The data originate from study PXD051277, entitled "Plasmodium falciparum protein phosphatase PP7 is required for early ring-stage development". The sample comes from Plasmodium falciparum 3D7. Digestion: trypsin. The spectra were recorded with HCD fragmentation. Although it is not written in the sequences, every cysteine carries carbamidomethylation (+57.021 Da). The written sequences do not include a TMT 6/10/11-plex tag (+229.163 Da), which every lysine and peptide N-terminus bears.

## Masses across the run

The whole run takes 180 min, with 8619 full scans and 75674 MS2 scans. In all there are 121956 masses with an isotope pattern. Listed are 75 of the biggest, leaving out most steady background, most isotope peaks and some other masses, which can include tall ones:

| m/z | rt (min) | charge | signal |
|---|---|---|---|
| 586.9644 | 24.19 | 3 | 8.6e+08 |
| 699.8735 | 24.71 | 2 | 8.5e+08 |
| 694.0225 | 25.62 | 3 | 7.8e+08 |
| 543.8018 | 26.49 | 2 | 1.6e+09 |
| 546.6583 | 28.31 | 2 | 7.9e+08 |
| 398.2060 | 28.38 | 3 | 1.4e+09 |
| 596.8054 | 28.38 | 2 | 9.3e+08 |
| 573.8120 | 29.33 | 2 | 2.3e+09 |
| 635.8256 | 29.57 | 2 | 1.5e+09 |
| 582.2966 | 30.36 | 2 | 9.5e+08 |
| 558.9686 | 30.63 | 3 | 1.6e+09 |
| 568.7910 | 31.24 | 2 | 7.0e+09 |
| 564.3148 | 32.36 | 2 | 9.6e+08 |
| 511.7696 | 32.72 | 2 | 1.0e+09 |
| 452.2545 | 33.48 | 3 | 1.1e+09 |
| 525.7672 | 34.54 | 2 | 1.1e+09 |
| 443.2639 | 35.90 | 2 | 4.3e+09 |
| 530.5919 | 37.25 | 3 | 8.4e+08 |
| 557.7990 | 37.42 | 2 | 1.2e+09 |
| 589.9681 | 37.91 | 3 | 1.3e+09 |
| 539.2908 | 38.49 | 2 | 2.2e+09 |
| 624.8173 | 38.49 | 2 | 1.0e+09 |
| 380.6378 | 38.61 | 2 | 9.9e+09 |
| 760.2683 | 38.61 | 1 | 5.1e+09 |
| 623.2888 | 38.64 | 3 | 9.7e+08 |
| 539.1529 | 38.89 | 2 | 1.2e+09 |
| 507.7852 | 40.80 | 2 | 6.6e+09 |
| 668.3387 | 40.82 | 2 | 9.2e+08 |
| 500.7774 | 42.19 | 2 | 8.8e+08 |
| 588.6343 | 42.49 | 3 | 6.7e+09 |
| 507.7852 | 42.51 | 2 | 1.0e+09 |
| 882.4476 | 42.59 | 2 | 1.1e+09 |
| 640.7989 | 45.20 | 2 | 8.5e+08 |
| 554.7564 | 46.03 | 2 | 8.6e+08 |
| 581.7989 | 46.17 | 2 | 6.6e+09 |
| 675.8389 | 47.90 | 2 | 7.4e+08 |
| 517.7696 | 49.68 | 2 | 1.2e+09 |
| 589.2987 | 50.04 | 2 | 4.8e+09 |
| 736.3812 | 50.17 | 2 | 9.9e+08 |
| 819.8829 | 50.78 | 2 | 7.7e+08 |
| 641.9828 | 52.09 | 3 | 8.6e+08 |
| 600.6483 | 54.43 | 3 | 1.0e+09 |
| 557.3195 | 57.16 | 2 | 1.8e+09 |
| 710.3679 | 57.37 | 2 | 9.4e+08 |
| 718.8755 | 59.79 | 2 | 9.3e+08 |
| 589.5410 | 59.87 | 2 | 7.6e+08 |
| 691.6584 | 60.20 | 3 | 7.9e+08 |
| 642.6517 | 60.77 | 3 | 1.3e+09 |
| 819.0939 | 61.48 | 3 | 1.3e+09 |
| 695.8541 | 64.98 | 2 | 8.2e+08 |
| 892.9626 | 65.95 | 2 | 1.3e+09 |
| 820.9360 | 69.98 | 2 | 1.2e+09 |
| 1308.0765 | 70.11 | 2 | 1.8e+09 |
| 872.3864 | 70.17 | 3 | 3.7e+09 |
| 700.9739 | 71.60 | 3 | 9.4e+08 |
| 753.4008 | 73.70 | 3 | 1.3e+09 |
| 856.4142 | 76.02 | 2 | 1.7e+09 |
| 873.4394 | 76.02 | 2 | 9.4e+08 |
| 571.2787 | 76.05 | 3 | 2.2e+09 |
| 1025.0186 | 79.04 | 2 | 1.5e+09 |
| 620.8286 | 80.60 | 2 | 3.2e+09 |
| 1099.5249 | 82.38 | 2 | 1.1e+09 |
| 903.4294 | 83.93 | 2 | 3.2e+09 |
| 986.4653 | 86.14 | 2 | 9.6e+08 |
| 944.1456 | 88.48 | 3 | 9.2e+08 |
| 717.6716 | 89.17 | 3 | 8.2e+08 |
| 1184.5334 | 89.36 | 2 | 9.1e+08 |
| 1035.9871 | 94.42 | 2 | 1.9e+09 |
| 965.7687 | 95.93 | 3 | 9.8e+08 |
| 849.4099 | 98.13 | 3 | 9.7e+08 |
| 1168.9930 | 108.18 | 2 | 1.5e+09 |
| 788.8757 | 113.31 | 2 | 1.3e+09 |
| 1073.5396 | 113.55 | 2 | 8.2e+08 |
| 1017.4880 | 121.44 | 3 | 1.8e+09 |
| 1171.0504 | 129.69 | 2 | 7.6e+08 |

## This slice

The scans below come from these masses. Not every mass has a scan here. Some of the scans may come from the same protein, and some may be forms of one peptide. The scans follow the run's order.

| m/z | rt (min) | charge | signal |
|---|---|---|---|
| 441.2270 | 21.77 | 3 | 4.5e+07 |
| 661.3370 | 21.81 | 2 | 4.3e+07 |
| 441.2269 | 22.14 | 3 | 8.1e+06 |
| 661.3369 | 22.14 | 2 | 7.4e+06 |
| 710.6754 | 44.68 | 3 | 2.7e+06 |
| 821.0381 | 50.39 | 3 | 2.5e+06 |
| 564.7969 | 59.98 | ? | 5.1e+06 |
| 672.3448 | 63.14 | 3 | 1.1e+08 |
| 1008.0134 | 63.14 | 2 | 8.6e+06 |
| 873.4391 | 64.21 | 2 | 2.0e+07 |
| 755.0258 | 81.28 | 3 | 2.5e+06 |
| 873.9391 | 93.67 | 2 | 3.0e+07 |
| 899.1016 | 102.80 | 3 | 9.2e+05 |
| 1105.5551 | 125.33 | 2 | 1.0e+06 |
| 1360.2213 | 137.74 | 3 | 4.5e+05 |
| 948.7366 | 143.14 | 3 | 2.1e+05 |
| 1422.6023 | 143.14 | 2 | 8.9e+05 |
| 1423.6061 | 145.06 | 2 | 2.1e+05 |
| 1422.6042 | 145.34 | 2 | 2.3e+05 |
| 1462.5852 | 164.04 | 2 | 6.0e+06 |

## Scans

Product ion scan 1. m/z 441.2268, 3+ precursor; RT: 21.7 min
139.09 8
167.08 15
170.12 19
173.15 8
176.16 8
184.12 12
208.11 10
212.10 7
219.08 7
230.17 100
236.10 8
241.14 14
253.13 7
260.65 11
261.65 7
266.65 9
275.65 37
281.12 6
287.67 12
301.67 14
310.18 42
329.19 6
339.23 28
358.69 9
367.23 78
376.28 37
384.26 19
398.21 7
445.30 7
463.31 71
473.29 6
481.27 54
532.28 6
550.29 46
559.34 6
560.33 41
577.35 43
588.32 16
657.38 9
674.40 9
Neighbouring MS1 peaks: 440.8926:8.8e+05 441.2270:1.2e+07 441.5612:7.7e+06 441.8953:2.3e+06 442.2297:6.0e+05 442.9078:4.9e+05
Ions assigned: 230.17 [intact tag]; 367.23 [b1]; 463.31 [y2]; 481.27 [b2]; 550.29 [b3-98]; 577.35 [y3]; 560.33 [y3-17]; 275.65 [b3-98(2+)]; 376.28 [y1]; 339.23 [a1]; 241.14 [b2(2+)]; 184.12 [b1(2+)]; 674.40 [y4]; 657.38 [y4-17]; 445.30 [y2-18]; 212.10 [int. PN]; 329.19 [y4-17(2+)]; 559.34 [y3-18]
Putative peptide: HNS[+79.9663]PNSK
Confidence in the match: 99%
Protein: Uncharacterized protein (PF3D7_0723400, Q8IBL9)

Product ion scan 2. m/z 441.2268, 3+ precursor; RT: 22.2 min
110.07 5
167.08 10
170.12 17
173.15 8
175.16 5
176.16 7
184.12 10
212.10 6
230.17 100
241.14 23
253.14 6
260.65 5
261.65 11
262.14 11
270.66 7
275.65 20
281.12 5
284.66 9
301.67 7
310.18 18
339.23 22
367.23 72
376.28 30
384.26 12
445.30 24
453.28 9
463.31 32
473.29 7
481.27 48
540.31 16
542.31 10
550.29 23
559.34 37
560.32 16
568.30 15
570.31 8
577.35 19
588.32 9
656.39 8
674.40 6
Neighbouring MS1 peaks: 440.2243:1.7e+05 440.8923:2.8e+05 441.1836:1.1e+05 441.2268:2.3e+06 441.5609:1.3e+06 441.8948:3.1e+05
Same precursor as scan 1. Shared peaks include scan 1's b1, b1(2+), b2, b2(2+), y1, y2, y3 and y4.
Ions assigned: 230.17 [intact tag]; 367.23 [b1]; 481.27 [b2]; 559.34 [y3-18]; 463.31 [y2]; 376.28 [y1]; 445.30 [y2-18]; 550.29 [b3-98]; 241.14 [b2(2+)]; 339.23 [a1]; 275.65 [b3-98(2+)]; 577.35 [y3]; 560.32 [y3-17]; 184.12 [b1(2+)]; 453.28 [a2]; 656.39 [y4-18]; 212.10 [int. PN]; 674.40 [y4]; 110.07 [H immonium]
Putative peptide: HNS[+79.9663]PNSK
Confidence in the match: 98%
Protein: Uncharacterized protein (PF3D7_0723400, Q8IBL9)

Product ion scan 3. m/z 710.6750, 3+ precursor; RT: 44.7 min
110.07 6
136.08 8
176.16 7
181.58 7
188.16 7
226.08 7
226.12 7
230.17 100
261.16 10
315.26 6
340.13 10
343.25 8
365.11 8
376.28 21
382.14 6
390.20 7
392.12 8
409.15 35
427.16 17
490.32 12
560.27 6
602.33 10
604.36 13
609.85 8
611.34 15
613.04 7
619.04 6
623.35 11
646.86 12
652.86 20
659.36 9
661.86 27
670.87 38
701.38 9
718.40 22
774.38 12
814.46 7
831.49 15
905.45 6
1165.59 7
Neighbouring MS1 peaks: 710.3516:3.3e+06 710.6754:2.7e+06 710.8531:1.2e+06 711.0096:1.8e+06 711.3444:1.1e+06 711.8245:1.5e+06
Ions assigned: -
Putative peptide: no peptide assigned

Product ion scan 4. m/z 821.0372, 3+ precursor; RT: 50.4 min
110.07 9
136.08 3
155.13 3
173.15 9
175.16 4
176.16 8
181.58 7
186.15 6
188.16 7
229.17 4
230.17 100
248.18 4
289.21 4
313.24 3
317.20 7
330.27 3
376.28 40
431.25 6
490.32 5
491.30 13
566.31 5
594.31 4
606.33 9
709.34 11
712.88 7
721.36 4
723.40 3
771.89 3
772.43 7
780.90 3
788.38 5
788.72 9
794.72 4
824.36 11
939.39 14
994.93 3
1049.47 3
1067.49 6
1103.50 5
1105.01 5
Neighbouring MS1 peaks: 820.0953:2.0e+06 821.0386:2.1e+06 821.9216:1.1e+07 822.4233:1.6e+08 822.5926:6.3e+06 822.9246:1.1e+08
Ions assigned: 230.17 [intact tag]; 376.28 [y1]; 939.39 [b6]; 491.30 [y2]; 709.34 [b4]; 824.36 [b5]; 606.33 [y3]; 788.72 [prec-98(3+)+i]; 712.88 [y8-98(2+)]; 317.20 [b1]; 431.25 [b2]; 1067.49 [y7-98]; 566.31 [a3]; 788.38 [prec-98(3+)]; 721.36 [y4]; 289.21 [a1]; 594.31 [b3]; 136.08 [Y immonium]
Putative peptide: SNYDDDKS[+79.9663]NYDDDK
Confidence in the match: 98%
Protein: CPSF (Cleavage and polyadenylation specific factor), subunit A, putative (PF3D7_0317700, O77380)

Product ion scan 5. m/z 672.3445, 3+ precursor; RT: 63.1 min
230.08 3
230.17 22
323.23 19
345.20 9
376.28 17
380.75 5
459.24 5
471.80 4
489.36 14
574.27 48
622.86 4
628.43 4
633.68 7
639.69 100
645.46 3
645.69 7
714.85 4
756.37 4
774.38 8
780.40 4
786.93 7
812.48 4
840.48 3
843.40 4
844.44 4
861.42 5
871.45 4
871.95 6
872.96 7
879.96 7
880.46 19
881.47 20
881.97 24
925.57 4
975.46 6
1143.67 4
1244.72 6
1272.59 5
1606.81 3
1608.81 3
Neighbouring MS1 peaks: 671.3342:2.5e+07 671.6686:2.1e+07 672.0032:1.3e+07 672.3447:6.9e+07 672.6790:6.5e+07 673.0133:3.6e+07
Ions assigned: 639.69 [prec-98(3+)]; 574.27 [b3]; 230.17 [intact tag]; 323.23 [y3(2+)]; 376.28 [y1]; 489.36 [y2]; 345.20 [b1]; 774.38 [b5]; 786.93 [y12-98(2+)]; 1244.72 [y9-98]; 975.46 [b7]; 459.24 [b2]; 861.42 [b6]; 380.75 [y4(2+)]; 1272.59 [b10-98]; 628.43 [y3-17]; 622.86 [y9-98(2+)]; 714.85 [b11-98(2+)]; 1143.67 [y8-98]; 471.80 [y6-98(2+)]; 843.40 [b6-18]; 756.37 [b5-18]; 645.46 [y3]; 230.08 [int. ND]
Putative peptide: DNDVTSNLS[+79.9663]DRLK
Confidence in the match: 99%
Protein: Uncharacterized protein (PF3D7_0723400, Q8IBL9)

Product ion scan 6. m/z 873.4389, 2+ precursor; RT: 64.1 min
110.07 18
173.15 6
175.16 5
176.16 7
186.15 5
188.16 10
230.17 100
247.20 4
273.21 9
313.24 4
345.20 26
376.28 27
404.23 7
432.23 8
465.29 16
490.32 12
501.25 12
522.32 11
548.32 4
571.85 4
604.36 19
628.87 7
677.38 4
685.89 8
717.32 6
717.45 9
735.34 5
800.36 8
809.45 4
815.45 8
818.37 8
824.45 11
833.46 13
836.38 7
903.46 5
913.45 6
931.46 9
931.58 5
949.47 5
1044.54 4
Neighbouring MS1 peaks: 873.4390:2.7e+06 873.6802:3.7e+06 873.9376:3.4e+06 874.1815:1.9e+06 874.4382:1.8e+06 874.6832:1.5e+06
Ions assigned: 230.17 [intact tag]; 376.28 [y1]; 345.20 [b1]; 604.36 [y3]; 501.25 [b3-98]; 490.32 [y2]; 824.45 [prec-98(2+)]; 717.45 [y4]; 931.46 [b7-98]; 818.37 [b6-98]; 432.23 [b2]; 404.23 [a2]; 717.32 [b5-98]; 931.58 [y6]; 1044.54 [b8-98]
Putative peptide: DSS[+79.9663]SETLINNK
Confidence in the match: 60%
Other contenders: DSSS[+79.9663]ETLINNK (confidence 20%); DSSSET[+79.9663]LINNK (confidence 15%)
The fragments leave the site open.
Protein: CPSF (Cleavage and polyadenylation specific factor), subunit A, putative (PF3D7_0317700, O77380)

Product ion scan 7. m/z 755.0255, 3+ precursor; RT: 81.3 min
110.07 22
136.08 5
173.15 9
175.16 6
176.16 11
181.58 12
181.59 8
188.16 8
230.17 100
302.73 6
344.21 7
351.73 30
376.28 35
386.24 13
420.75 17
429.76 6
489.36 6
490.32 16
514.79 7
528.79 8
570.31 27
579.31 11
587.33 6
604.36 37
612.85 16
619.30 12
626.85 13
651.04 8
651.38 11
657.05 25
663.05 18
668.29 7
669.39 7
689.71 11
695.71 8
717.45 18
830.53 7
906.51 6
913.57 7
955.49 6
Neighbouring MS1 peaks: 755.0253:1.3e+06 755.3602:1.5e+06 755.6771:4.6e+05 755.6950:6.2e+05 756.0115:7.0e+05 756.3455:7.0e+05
Ions assigned: 230.17 [intact tag]; 604.36 [y3]; 376.28 [y1]; 351.73 [b2(2+)]; 717.45 [y4]; 490.32 [y2]; 386.24 [b3-98(2+)]; 830.53 [y5]; 913.57 [y6-98]; 668.29 [b7-98(2+)]; 587.33 [y3-17]; 429.76 [b4-98(2+)]
Putative peptide: KDS[+79.9663]SS[+79.9663]ET[+79.9663]LINNK
Confidence in the match: 80%
Other contenders: KDSS[+79.9663]S[+79.9663]ET[+79.9663]LINNK (confidence 10%); KDS[+79.9663]S[+79.9663]SET[+79.9663]LINNK (confidence 5%)
The fragments leave the site open.
Protein: CPSF (Cleavage and polyadenylation specific factor), subunit A, putative (PF3D7_0317700, O77380)

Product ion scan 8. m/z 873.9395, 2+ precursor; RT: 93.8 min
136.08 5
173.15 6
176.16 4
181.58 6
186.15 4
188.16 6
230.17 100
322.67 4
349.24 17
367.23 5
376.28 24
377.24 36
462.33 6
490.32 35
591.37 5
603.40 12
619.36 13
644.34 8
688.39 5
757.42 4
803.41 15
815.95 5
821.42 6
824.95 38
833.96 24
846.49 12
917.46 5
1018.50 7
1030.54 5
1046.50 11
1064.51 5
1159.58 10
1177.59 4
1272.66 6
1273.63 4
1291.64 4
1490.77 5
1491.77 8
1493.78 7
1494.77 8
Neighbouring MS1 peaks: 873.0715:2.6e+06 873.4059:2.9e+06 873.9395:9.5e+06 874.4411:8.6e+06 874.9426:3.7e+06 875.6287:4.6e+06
Ions assigned: 230.17 [intact tag]; 824.95 [prec-98(2+)]; 377.24 [b1]; 490.32 [b2]; 376.28 [y1]; 349.24 [a1]; 803.41 [b5-98]; 619.36 [b3]; 603.40 [y3]; 846.49 [y5]; 1046.50 [b7-98]; 1159.58 [b8-98]; 462.33 [a2]; 1272.66 [y9-98]; 1030.54 [y7-98]; 917.46 [b6-98]; 591.37 [a3]; 688.39 [b4-98]; 1273.63 [b9-98]
Putative peptide: FLES[+79.9663]DNEINK
Confidence in the match: 99%
Protein: CPSF (Cleavage and polyadenylation specific factor), subunit A, putative (PF3D7_0317700, O77380)

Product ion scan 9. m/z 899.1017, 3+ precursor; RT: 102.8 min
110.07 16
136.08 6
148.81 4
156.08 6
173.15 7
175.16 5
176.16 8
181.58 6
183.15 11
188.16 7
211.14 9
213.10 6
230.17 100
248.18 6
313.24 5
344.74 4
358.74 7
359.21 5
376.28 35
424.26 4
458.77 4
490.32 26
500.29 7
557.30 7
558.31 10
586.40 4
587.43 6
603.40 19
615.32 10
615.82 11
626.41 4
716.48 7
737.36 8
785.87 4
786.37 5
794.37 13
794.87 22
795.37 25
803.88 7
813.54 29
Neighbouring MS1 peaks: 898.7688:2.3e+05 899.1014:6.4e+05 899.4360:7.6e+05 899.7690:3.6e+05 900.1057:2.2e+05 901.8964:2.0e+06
Ions assigned: 230.17 [intact tag]; 376.28 [y1]; 813.54 [y5]; 490.32 [y2]; 603.40 [y3]; 358.74 [b2(2+)]; 587.43 [b1]; 424.26 [b3(2+)]; 458.77 [b4-98(2+)]
Putative peptide: KEMS[+79.9663]T[+79.9663]DDQDDVPLINK
Confidence in the match: 99%
Protein: CPSF (Cleavage and polyadenylation specific factor), subunit A, putative (PF3D7_0317700, O77380)

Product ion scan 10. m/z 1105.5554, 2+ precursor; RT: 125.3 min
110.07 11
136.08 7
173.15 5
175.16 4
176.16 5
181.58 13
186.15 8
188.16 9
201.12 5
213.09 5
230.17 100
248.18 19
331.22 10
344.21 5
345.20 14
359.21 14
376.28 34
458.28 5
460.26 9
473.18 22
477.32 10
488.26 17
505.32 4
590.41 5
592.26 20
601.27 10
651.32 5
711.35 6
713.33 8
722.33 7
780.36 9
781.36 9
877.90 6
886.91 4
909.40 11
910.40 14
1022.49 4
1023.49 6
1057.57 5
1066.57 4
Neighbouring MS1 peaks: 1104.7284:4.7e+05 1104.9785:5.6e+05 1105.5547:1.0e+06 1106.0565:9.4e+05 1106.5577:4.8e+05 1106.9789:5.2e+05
Ions assigned: 230.17 [intact tag]; 376.28 [y1]; 488.26 [b2]; 359.21 [b1]; 909.40 [b5]; 477.32 [y2]; 331.22 [a1]; 780.36 [b4]; 460.26 [a2]; 136.08 [Y immonium]; 651.32 [b3]; 590.41 [y3]; 1022.49 [b6]
Putative peptide: EEYEEIGS[+79.9663]NIFLTK
Confidence in the match: 99%
Protein: Actin-like protein, putative (PF3D7_1110700, A0A143ZXR3)

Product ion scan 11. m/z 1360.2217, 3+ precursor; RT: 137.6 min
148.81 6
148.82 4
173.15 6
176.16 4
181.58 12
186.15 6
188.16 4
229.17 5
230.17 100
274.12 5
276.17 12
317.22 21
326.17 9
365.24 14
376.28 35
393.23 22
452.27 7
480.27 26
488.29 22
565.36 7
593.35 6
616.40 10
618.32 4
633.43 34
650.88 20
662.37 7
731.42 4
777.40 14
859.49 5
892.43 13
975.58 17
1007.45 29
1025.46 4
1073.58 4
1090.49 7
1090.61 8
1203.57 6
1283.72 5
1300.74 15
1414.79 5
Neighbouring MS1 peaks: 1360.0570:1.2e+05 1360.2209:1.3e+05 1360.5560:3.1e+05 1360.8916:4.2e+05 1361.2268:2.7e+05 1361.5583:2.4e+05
Ions assigned: 230.17 [intact tag]; 376.28 [y1]; 633.43 [y3]; 1007.45 [b7-98]; 480.27 [b2]; 393.23 [b1]; 488.29 [y6(2+)]; 317.22 [y3(2+)]; 650.88 [y9(2+)]; 975.58 [y6]; 1300.74 [y9]; 777.40 [b5-98]; 365.24 [a1]; 892.43 [b6-98]; 616.40 [y3-17]; 326.17 [int. PLD]; 1090.61 [y7]; 662.37 [b4-98]; 565.36 [a3]; 452.27 [a2]; 593.35 [b3]; 1414.79 [y10]; 1283.72 [y9-17]; 859.49 [y5-17]; 731.42 [y4-17]; 1073.58 [y7-17]
Putative peptide: YSIS[+79.9663]DDDM[+15.9949]LS[+79.9663]S[+79.9663]YDDNDDEVNPLDVQDTRK
Confidence in the match: 45%
Other contenders: YSIS[+79.9663]DDDM[+15.9949]LSS[+79.9663]Y[+79.9663]DDNDDEVNPLDVQDTRK (confidence 25%); YSIS[+79.9663]DDDM[+15.9949]LS[+79.9663]SY[+79.9663]DDNDDEVNPLDVQDTRK (confidence 20%)
The fragments leave the site open.
Protein: CPSF (Cleavage and polyadenylation specific factor), subunit A, putative (PF3D7_0317700, O77380)

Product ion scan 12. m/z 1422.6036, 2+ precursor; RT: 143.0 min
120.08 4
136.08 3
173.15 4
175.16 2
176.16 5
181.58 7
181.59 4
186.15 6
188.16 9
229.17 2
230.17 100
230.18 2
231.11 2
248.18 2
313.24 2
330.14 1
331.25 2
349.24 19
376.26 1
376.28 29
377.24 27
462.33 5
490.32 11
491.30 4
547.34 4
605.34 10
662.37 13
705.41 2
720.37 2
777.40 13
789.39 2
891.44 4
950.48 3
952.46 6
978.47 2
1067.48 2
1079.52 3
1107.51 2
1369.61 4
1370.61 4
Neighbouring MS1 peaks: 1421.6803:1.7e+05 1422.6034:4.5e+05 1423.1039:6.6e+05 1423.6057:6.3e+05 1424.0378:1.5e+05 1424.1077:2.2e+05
Ions assigned: 230.17 [intact tag]; 376.28 [y1]; 377.24 [b1]; 349.24 [a1]; 662.37 [b4]; 777.40 [b5]; 490.32 [b2]; 605.34 [y3]; 952.46 [y6-98]; 462.33 [a2]; 547.34 [b3]; 120.08 [F immonium]; 891.44 [b6]; 1370.61 [b10+i]; 1369.61 [b10]; 491.30 [y2]; 136.08 [Y immonium]; 950.48 [a7]; 1079.52 [a8]; 978.47 [b7]; 1107.51 [b8]; 789.39 [y5-98]; 720.37 [y4]; 1067.48 [y7-98]
Putative peptide: FLGDDNSEFDFYDYS[+79.9663]DNDK
Confidence in the match: 99%
Protein: CPSF (Cleavage and polyadenylation specific factor), subunit A, putative (PF3D7_0317700, O77380)

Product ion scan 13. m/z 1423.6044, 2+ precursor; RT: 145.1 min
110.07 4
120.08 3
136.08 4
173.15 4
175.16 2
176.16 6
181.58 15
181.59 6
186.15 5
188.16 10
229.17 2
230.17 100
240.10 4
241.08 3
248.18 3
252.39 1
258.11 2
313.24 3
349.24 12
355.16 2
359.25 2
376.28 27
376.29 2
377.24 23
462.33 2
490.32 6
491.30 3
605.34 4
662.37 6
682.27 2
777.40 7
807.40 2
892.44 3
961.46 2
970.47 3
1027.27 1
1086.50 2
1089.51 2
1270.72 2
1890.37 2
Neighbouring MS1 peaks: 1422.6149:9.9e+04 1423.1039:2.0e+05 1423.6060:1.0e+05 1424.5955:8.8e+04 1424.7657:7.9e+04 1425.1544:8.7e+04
Ions assigned: 230.17 [intact tag]; 376.28 [y1]; 377.24 [b1]; 349.24 [a1]; 777.40 [b5]; 490.32 [b2]; 662.37 [b4]; 136.08 [Y immonium]; 605.34 [y3]; 120.08 [F immonium]; 491.30 [y2]; 970.47 [y6]; 1089.51 [b8-98]; 807.40 [y5]; 462.33 [a2]; 359.25 [y1-17]
Putative peptide: FLGDDNS[+79.9663]EFDFYDYSDNDK via the M+2 peak
Confidence in the match: 75%
Other contenders: FLGDDNSEFDFY[+79.9663]DYSDNDK via the M+2 peak (confidence 25%)
The fragments leave the site open.
Protein: CPSF (Cleavage and polyadenylation specific factor), subunit A, putative (PF3D7_0317700, O77380)

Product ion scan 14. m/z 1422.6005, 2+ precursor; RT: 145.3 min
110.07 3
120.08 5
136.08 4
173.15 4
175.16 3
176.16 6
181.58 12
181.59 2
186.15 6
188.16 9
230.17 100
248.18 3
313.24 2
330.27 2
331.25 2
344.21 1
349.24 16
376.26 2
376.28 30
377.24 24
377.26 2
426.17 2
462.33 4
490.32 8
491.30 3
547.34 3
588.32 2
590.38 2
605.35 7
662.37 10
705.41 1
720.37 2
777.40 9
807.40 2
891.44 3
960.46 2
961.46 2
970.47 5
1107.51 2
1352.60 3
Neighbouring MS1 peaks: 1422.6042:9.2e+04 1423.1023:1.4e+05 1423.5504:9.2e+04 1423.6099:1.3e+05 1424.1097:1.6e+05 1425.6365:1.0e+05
Same precursor as scan 12, but 2 min later. A modification may sit on another residue here, which would move the fragments between the two sites. Recurring here: that scan's b4, b5, b6, b8, y1, y2, y3 and y4.
Ions assigned: 230.17 [intact tag]; 376.28 [y1]; 377.24 [b1]; 349.24 [a1]; 662.37 [b4]; 777.40 [b5]; 490.32 [b2]; 605.35 [y3]; 970.47 [y6]; 120.08 [F immonium]; 136.08 [Y immonium]; 462.33 [a2]; 491.30 [y2]; 891.44 [b6]; 547.34 [b3]; 720.37 [y4]; 807.40 [y5]; 1107.51 [b8]; 961.46 [b7-18+i]; 960.46 [b7-18]; 588.32 [y3-17]
Putative peptide: FLGDDNSEFDFY[+79.9663]DYSDNDK
Confidence in the match: 85%
Other contenders: FLGDDNS[+79.9663]EFDFYDYSDNDK (confidence 10%)
The fragments leave the site open.
Protein: CPSF (Cleavage and polyadenylation specific factor), subunit A, putative (PF3D7_0317700, O77380)

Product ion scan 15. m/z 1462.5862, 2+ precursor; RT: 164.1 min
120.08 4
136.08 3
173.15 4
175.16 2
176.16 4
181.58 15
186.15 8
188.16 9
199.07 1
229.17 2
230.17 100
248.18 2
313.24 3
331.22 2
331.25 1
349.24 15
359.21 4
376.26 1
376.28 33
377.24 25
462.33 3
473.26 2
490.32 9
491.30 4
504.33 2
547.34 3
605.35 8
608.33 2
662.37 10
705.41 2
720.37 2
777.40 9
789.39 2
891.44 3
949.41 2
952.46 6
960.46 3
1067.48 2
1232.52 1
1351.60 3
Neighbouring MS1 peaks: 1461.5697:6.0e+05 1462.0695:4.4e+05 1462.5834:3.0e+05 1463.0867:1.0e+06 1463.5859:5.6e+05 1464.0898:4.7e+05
Against scan 12, the neutral mass is about 79.97 Da heavier. Recurring here: scan 12's b3, b4, b5, b6, y1, y2, y3 and y4.
Ions assigned: 230.17 [intact tag]; 376.28 [y1]; 377.24 [b1]; 349.24 [a1]; 662.37 [b4]; 777.40 [b5]; 490.32 [b2]; 605.35 [y3]; 952.46 [y6-98]; 491.30 [y2]; 120.08 [F immonium]; 462.33 [a2]; 960.46 [b7-98]; 136.08 [Y immonium]; 891.44 [b6]; 1351.60 [b10-98]; 547.34 [b3]; 720.37 [y4]; 1067.48 [y7-98]; 789.39 [y5-98]
Putative peptide: FLGDDNS[+79.9663]EFDFYDYS[+79.9663]DNDK
Confidence in the match: 95%
Protein: CPSF (Cleavage and polyadenylation specific factor), subunit A, putative (PF3D7_0317700, O77380)

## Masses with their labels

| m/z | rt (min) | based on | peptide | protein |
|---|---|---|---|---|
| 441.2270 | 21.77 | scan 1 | HNS[+79.9663]PNSK | Uncharacterized protein (Q8IBL9) |
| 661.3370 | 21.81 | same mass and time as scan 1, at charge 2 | HNS[+79.9663]PNSK | Uncharacterized protein (Q8IBL9) |
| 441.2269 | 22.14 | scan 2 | HNS[+79.9663]PNSK | Uncharacterized protein (Q8IBL9) |
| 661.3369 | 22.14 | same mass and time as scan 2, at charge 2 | HNS[+79.9663]PNSK | Uncharacterized protein (Q8IBL9) |
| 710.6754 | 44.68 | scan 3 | unknown | - |
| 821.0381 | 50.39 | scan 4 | SNYDDDKS[+79.9663]NYDDDK | CPSF (Cleavage and polyadenylation specific factor), subunit A, putative (O77380) |
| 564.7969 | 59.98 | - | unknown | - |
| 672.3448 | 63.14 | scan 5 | DNDVTSNLS[+79.9663]DRLK | Uncharacterized protein (Q8IBL9) |
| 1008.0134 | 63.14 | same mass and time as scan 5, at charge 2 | DNDVTSNLS[+79.9663]DRLK | Uncharacterized protein (Q8IBL9) |
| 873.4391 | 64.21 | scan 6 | DSS[+79.9663]SETLINNK (site uncertain) | CPSF (Cleavage and polyadenylation specific factor), subunit A, putative (O77380) |
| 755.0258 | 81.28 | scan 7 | KDS[+79.9663]SS[+79.9663]ET[+79.9663]LINNK (site uncertain) | CPSF (Cleavage and polyadenylation specific factor), subunit A, putative (O77380) |
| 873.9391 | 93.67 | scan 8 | FLES[+79.9663]DNEINK | CPSF (Cleavage and polyadenylation specific factor), subunit A, putative (O77380) |
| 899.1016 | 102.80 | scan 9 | KEMS[+79.9663]T[+79.9663]DDQDDVPLINK | CPSF (Cleavage and polyadenylation specific factor), subunit A, putative (O77380) |
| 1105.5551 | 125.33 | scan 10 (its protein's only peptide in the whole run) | EEYEEIGS[+79.9663]NIFLTK | Actin-like protein, putative (A0A143ZXR3) (rests on one peptide) |
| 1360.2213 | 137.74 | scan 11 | YSIS[+79.9663]DDDM[+15.9949]LS[+79.9663]S[+79.9663]YDDNDDEVNPLDVQDTRK (site uncertain) | CPSF (Cleavage and polyadenylation specific factor), subunit A, putative (O77380) |
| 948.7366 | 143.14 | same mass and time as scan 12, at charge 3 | FLGDDNSEFDFYDYS[+79.9663]DNDK | CPSF (Cleavage and polyadenylation specific factor), subunit A, putative (O77380) |
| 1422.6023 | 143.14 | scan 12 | FLGDDNSEFDFYDYS[+79.9663]DNDK | CPSF (Cleavage and polyadenylation specific factor), subunit A, putative (O77380) |
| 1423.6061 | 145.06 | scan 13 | FLGDDNS[+79.9663]EFDFYDYSDNDK via the M+2 peak (site uncertain) | CPSF (Cleavage and polyadenylation specific factor), subunit A, putative (O77380) |
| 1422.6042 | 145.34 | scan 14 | FLGDDNSEFDFY[+79.9663]DYSDNDK (site uncertain) | CPSF (Cleavage and polyadenylation specific factor), subunit A, putative (O77380) |
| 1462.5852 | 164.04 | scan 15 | FLGDDNS[+79.9663]EFDFYDYS[+79.9663]DNDK | CPSF (Cleavage and polyadenylation specific factor), subunit A, putative (O77380) |

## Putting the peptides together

- Scans 1, 2 and 5: 2 peptides of Uncharacterized protein (PF3D7_0723400, Q8IBL9). These scans cover residues 1238-1250 and 1319-1325 of its 1422 residues.
- Scans 4, 6, 7, 8, 9, 11, 12, 13, 14 and 15: 7 peptides of CPSF (Cleavage and polyadenylation specific factor), subunit A, putative (PF3D7_0317700, O77380). These scans cover residues 237-250, 320-335, 500-518, 1211-1222, 1737-1746 and 2081-2109 of its 2870 residues.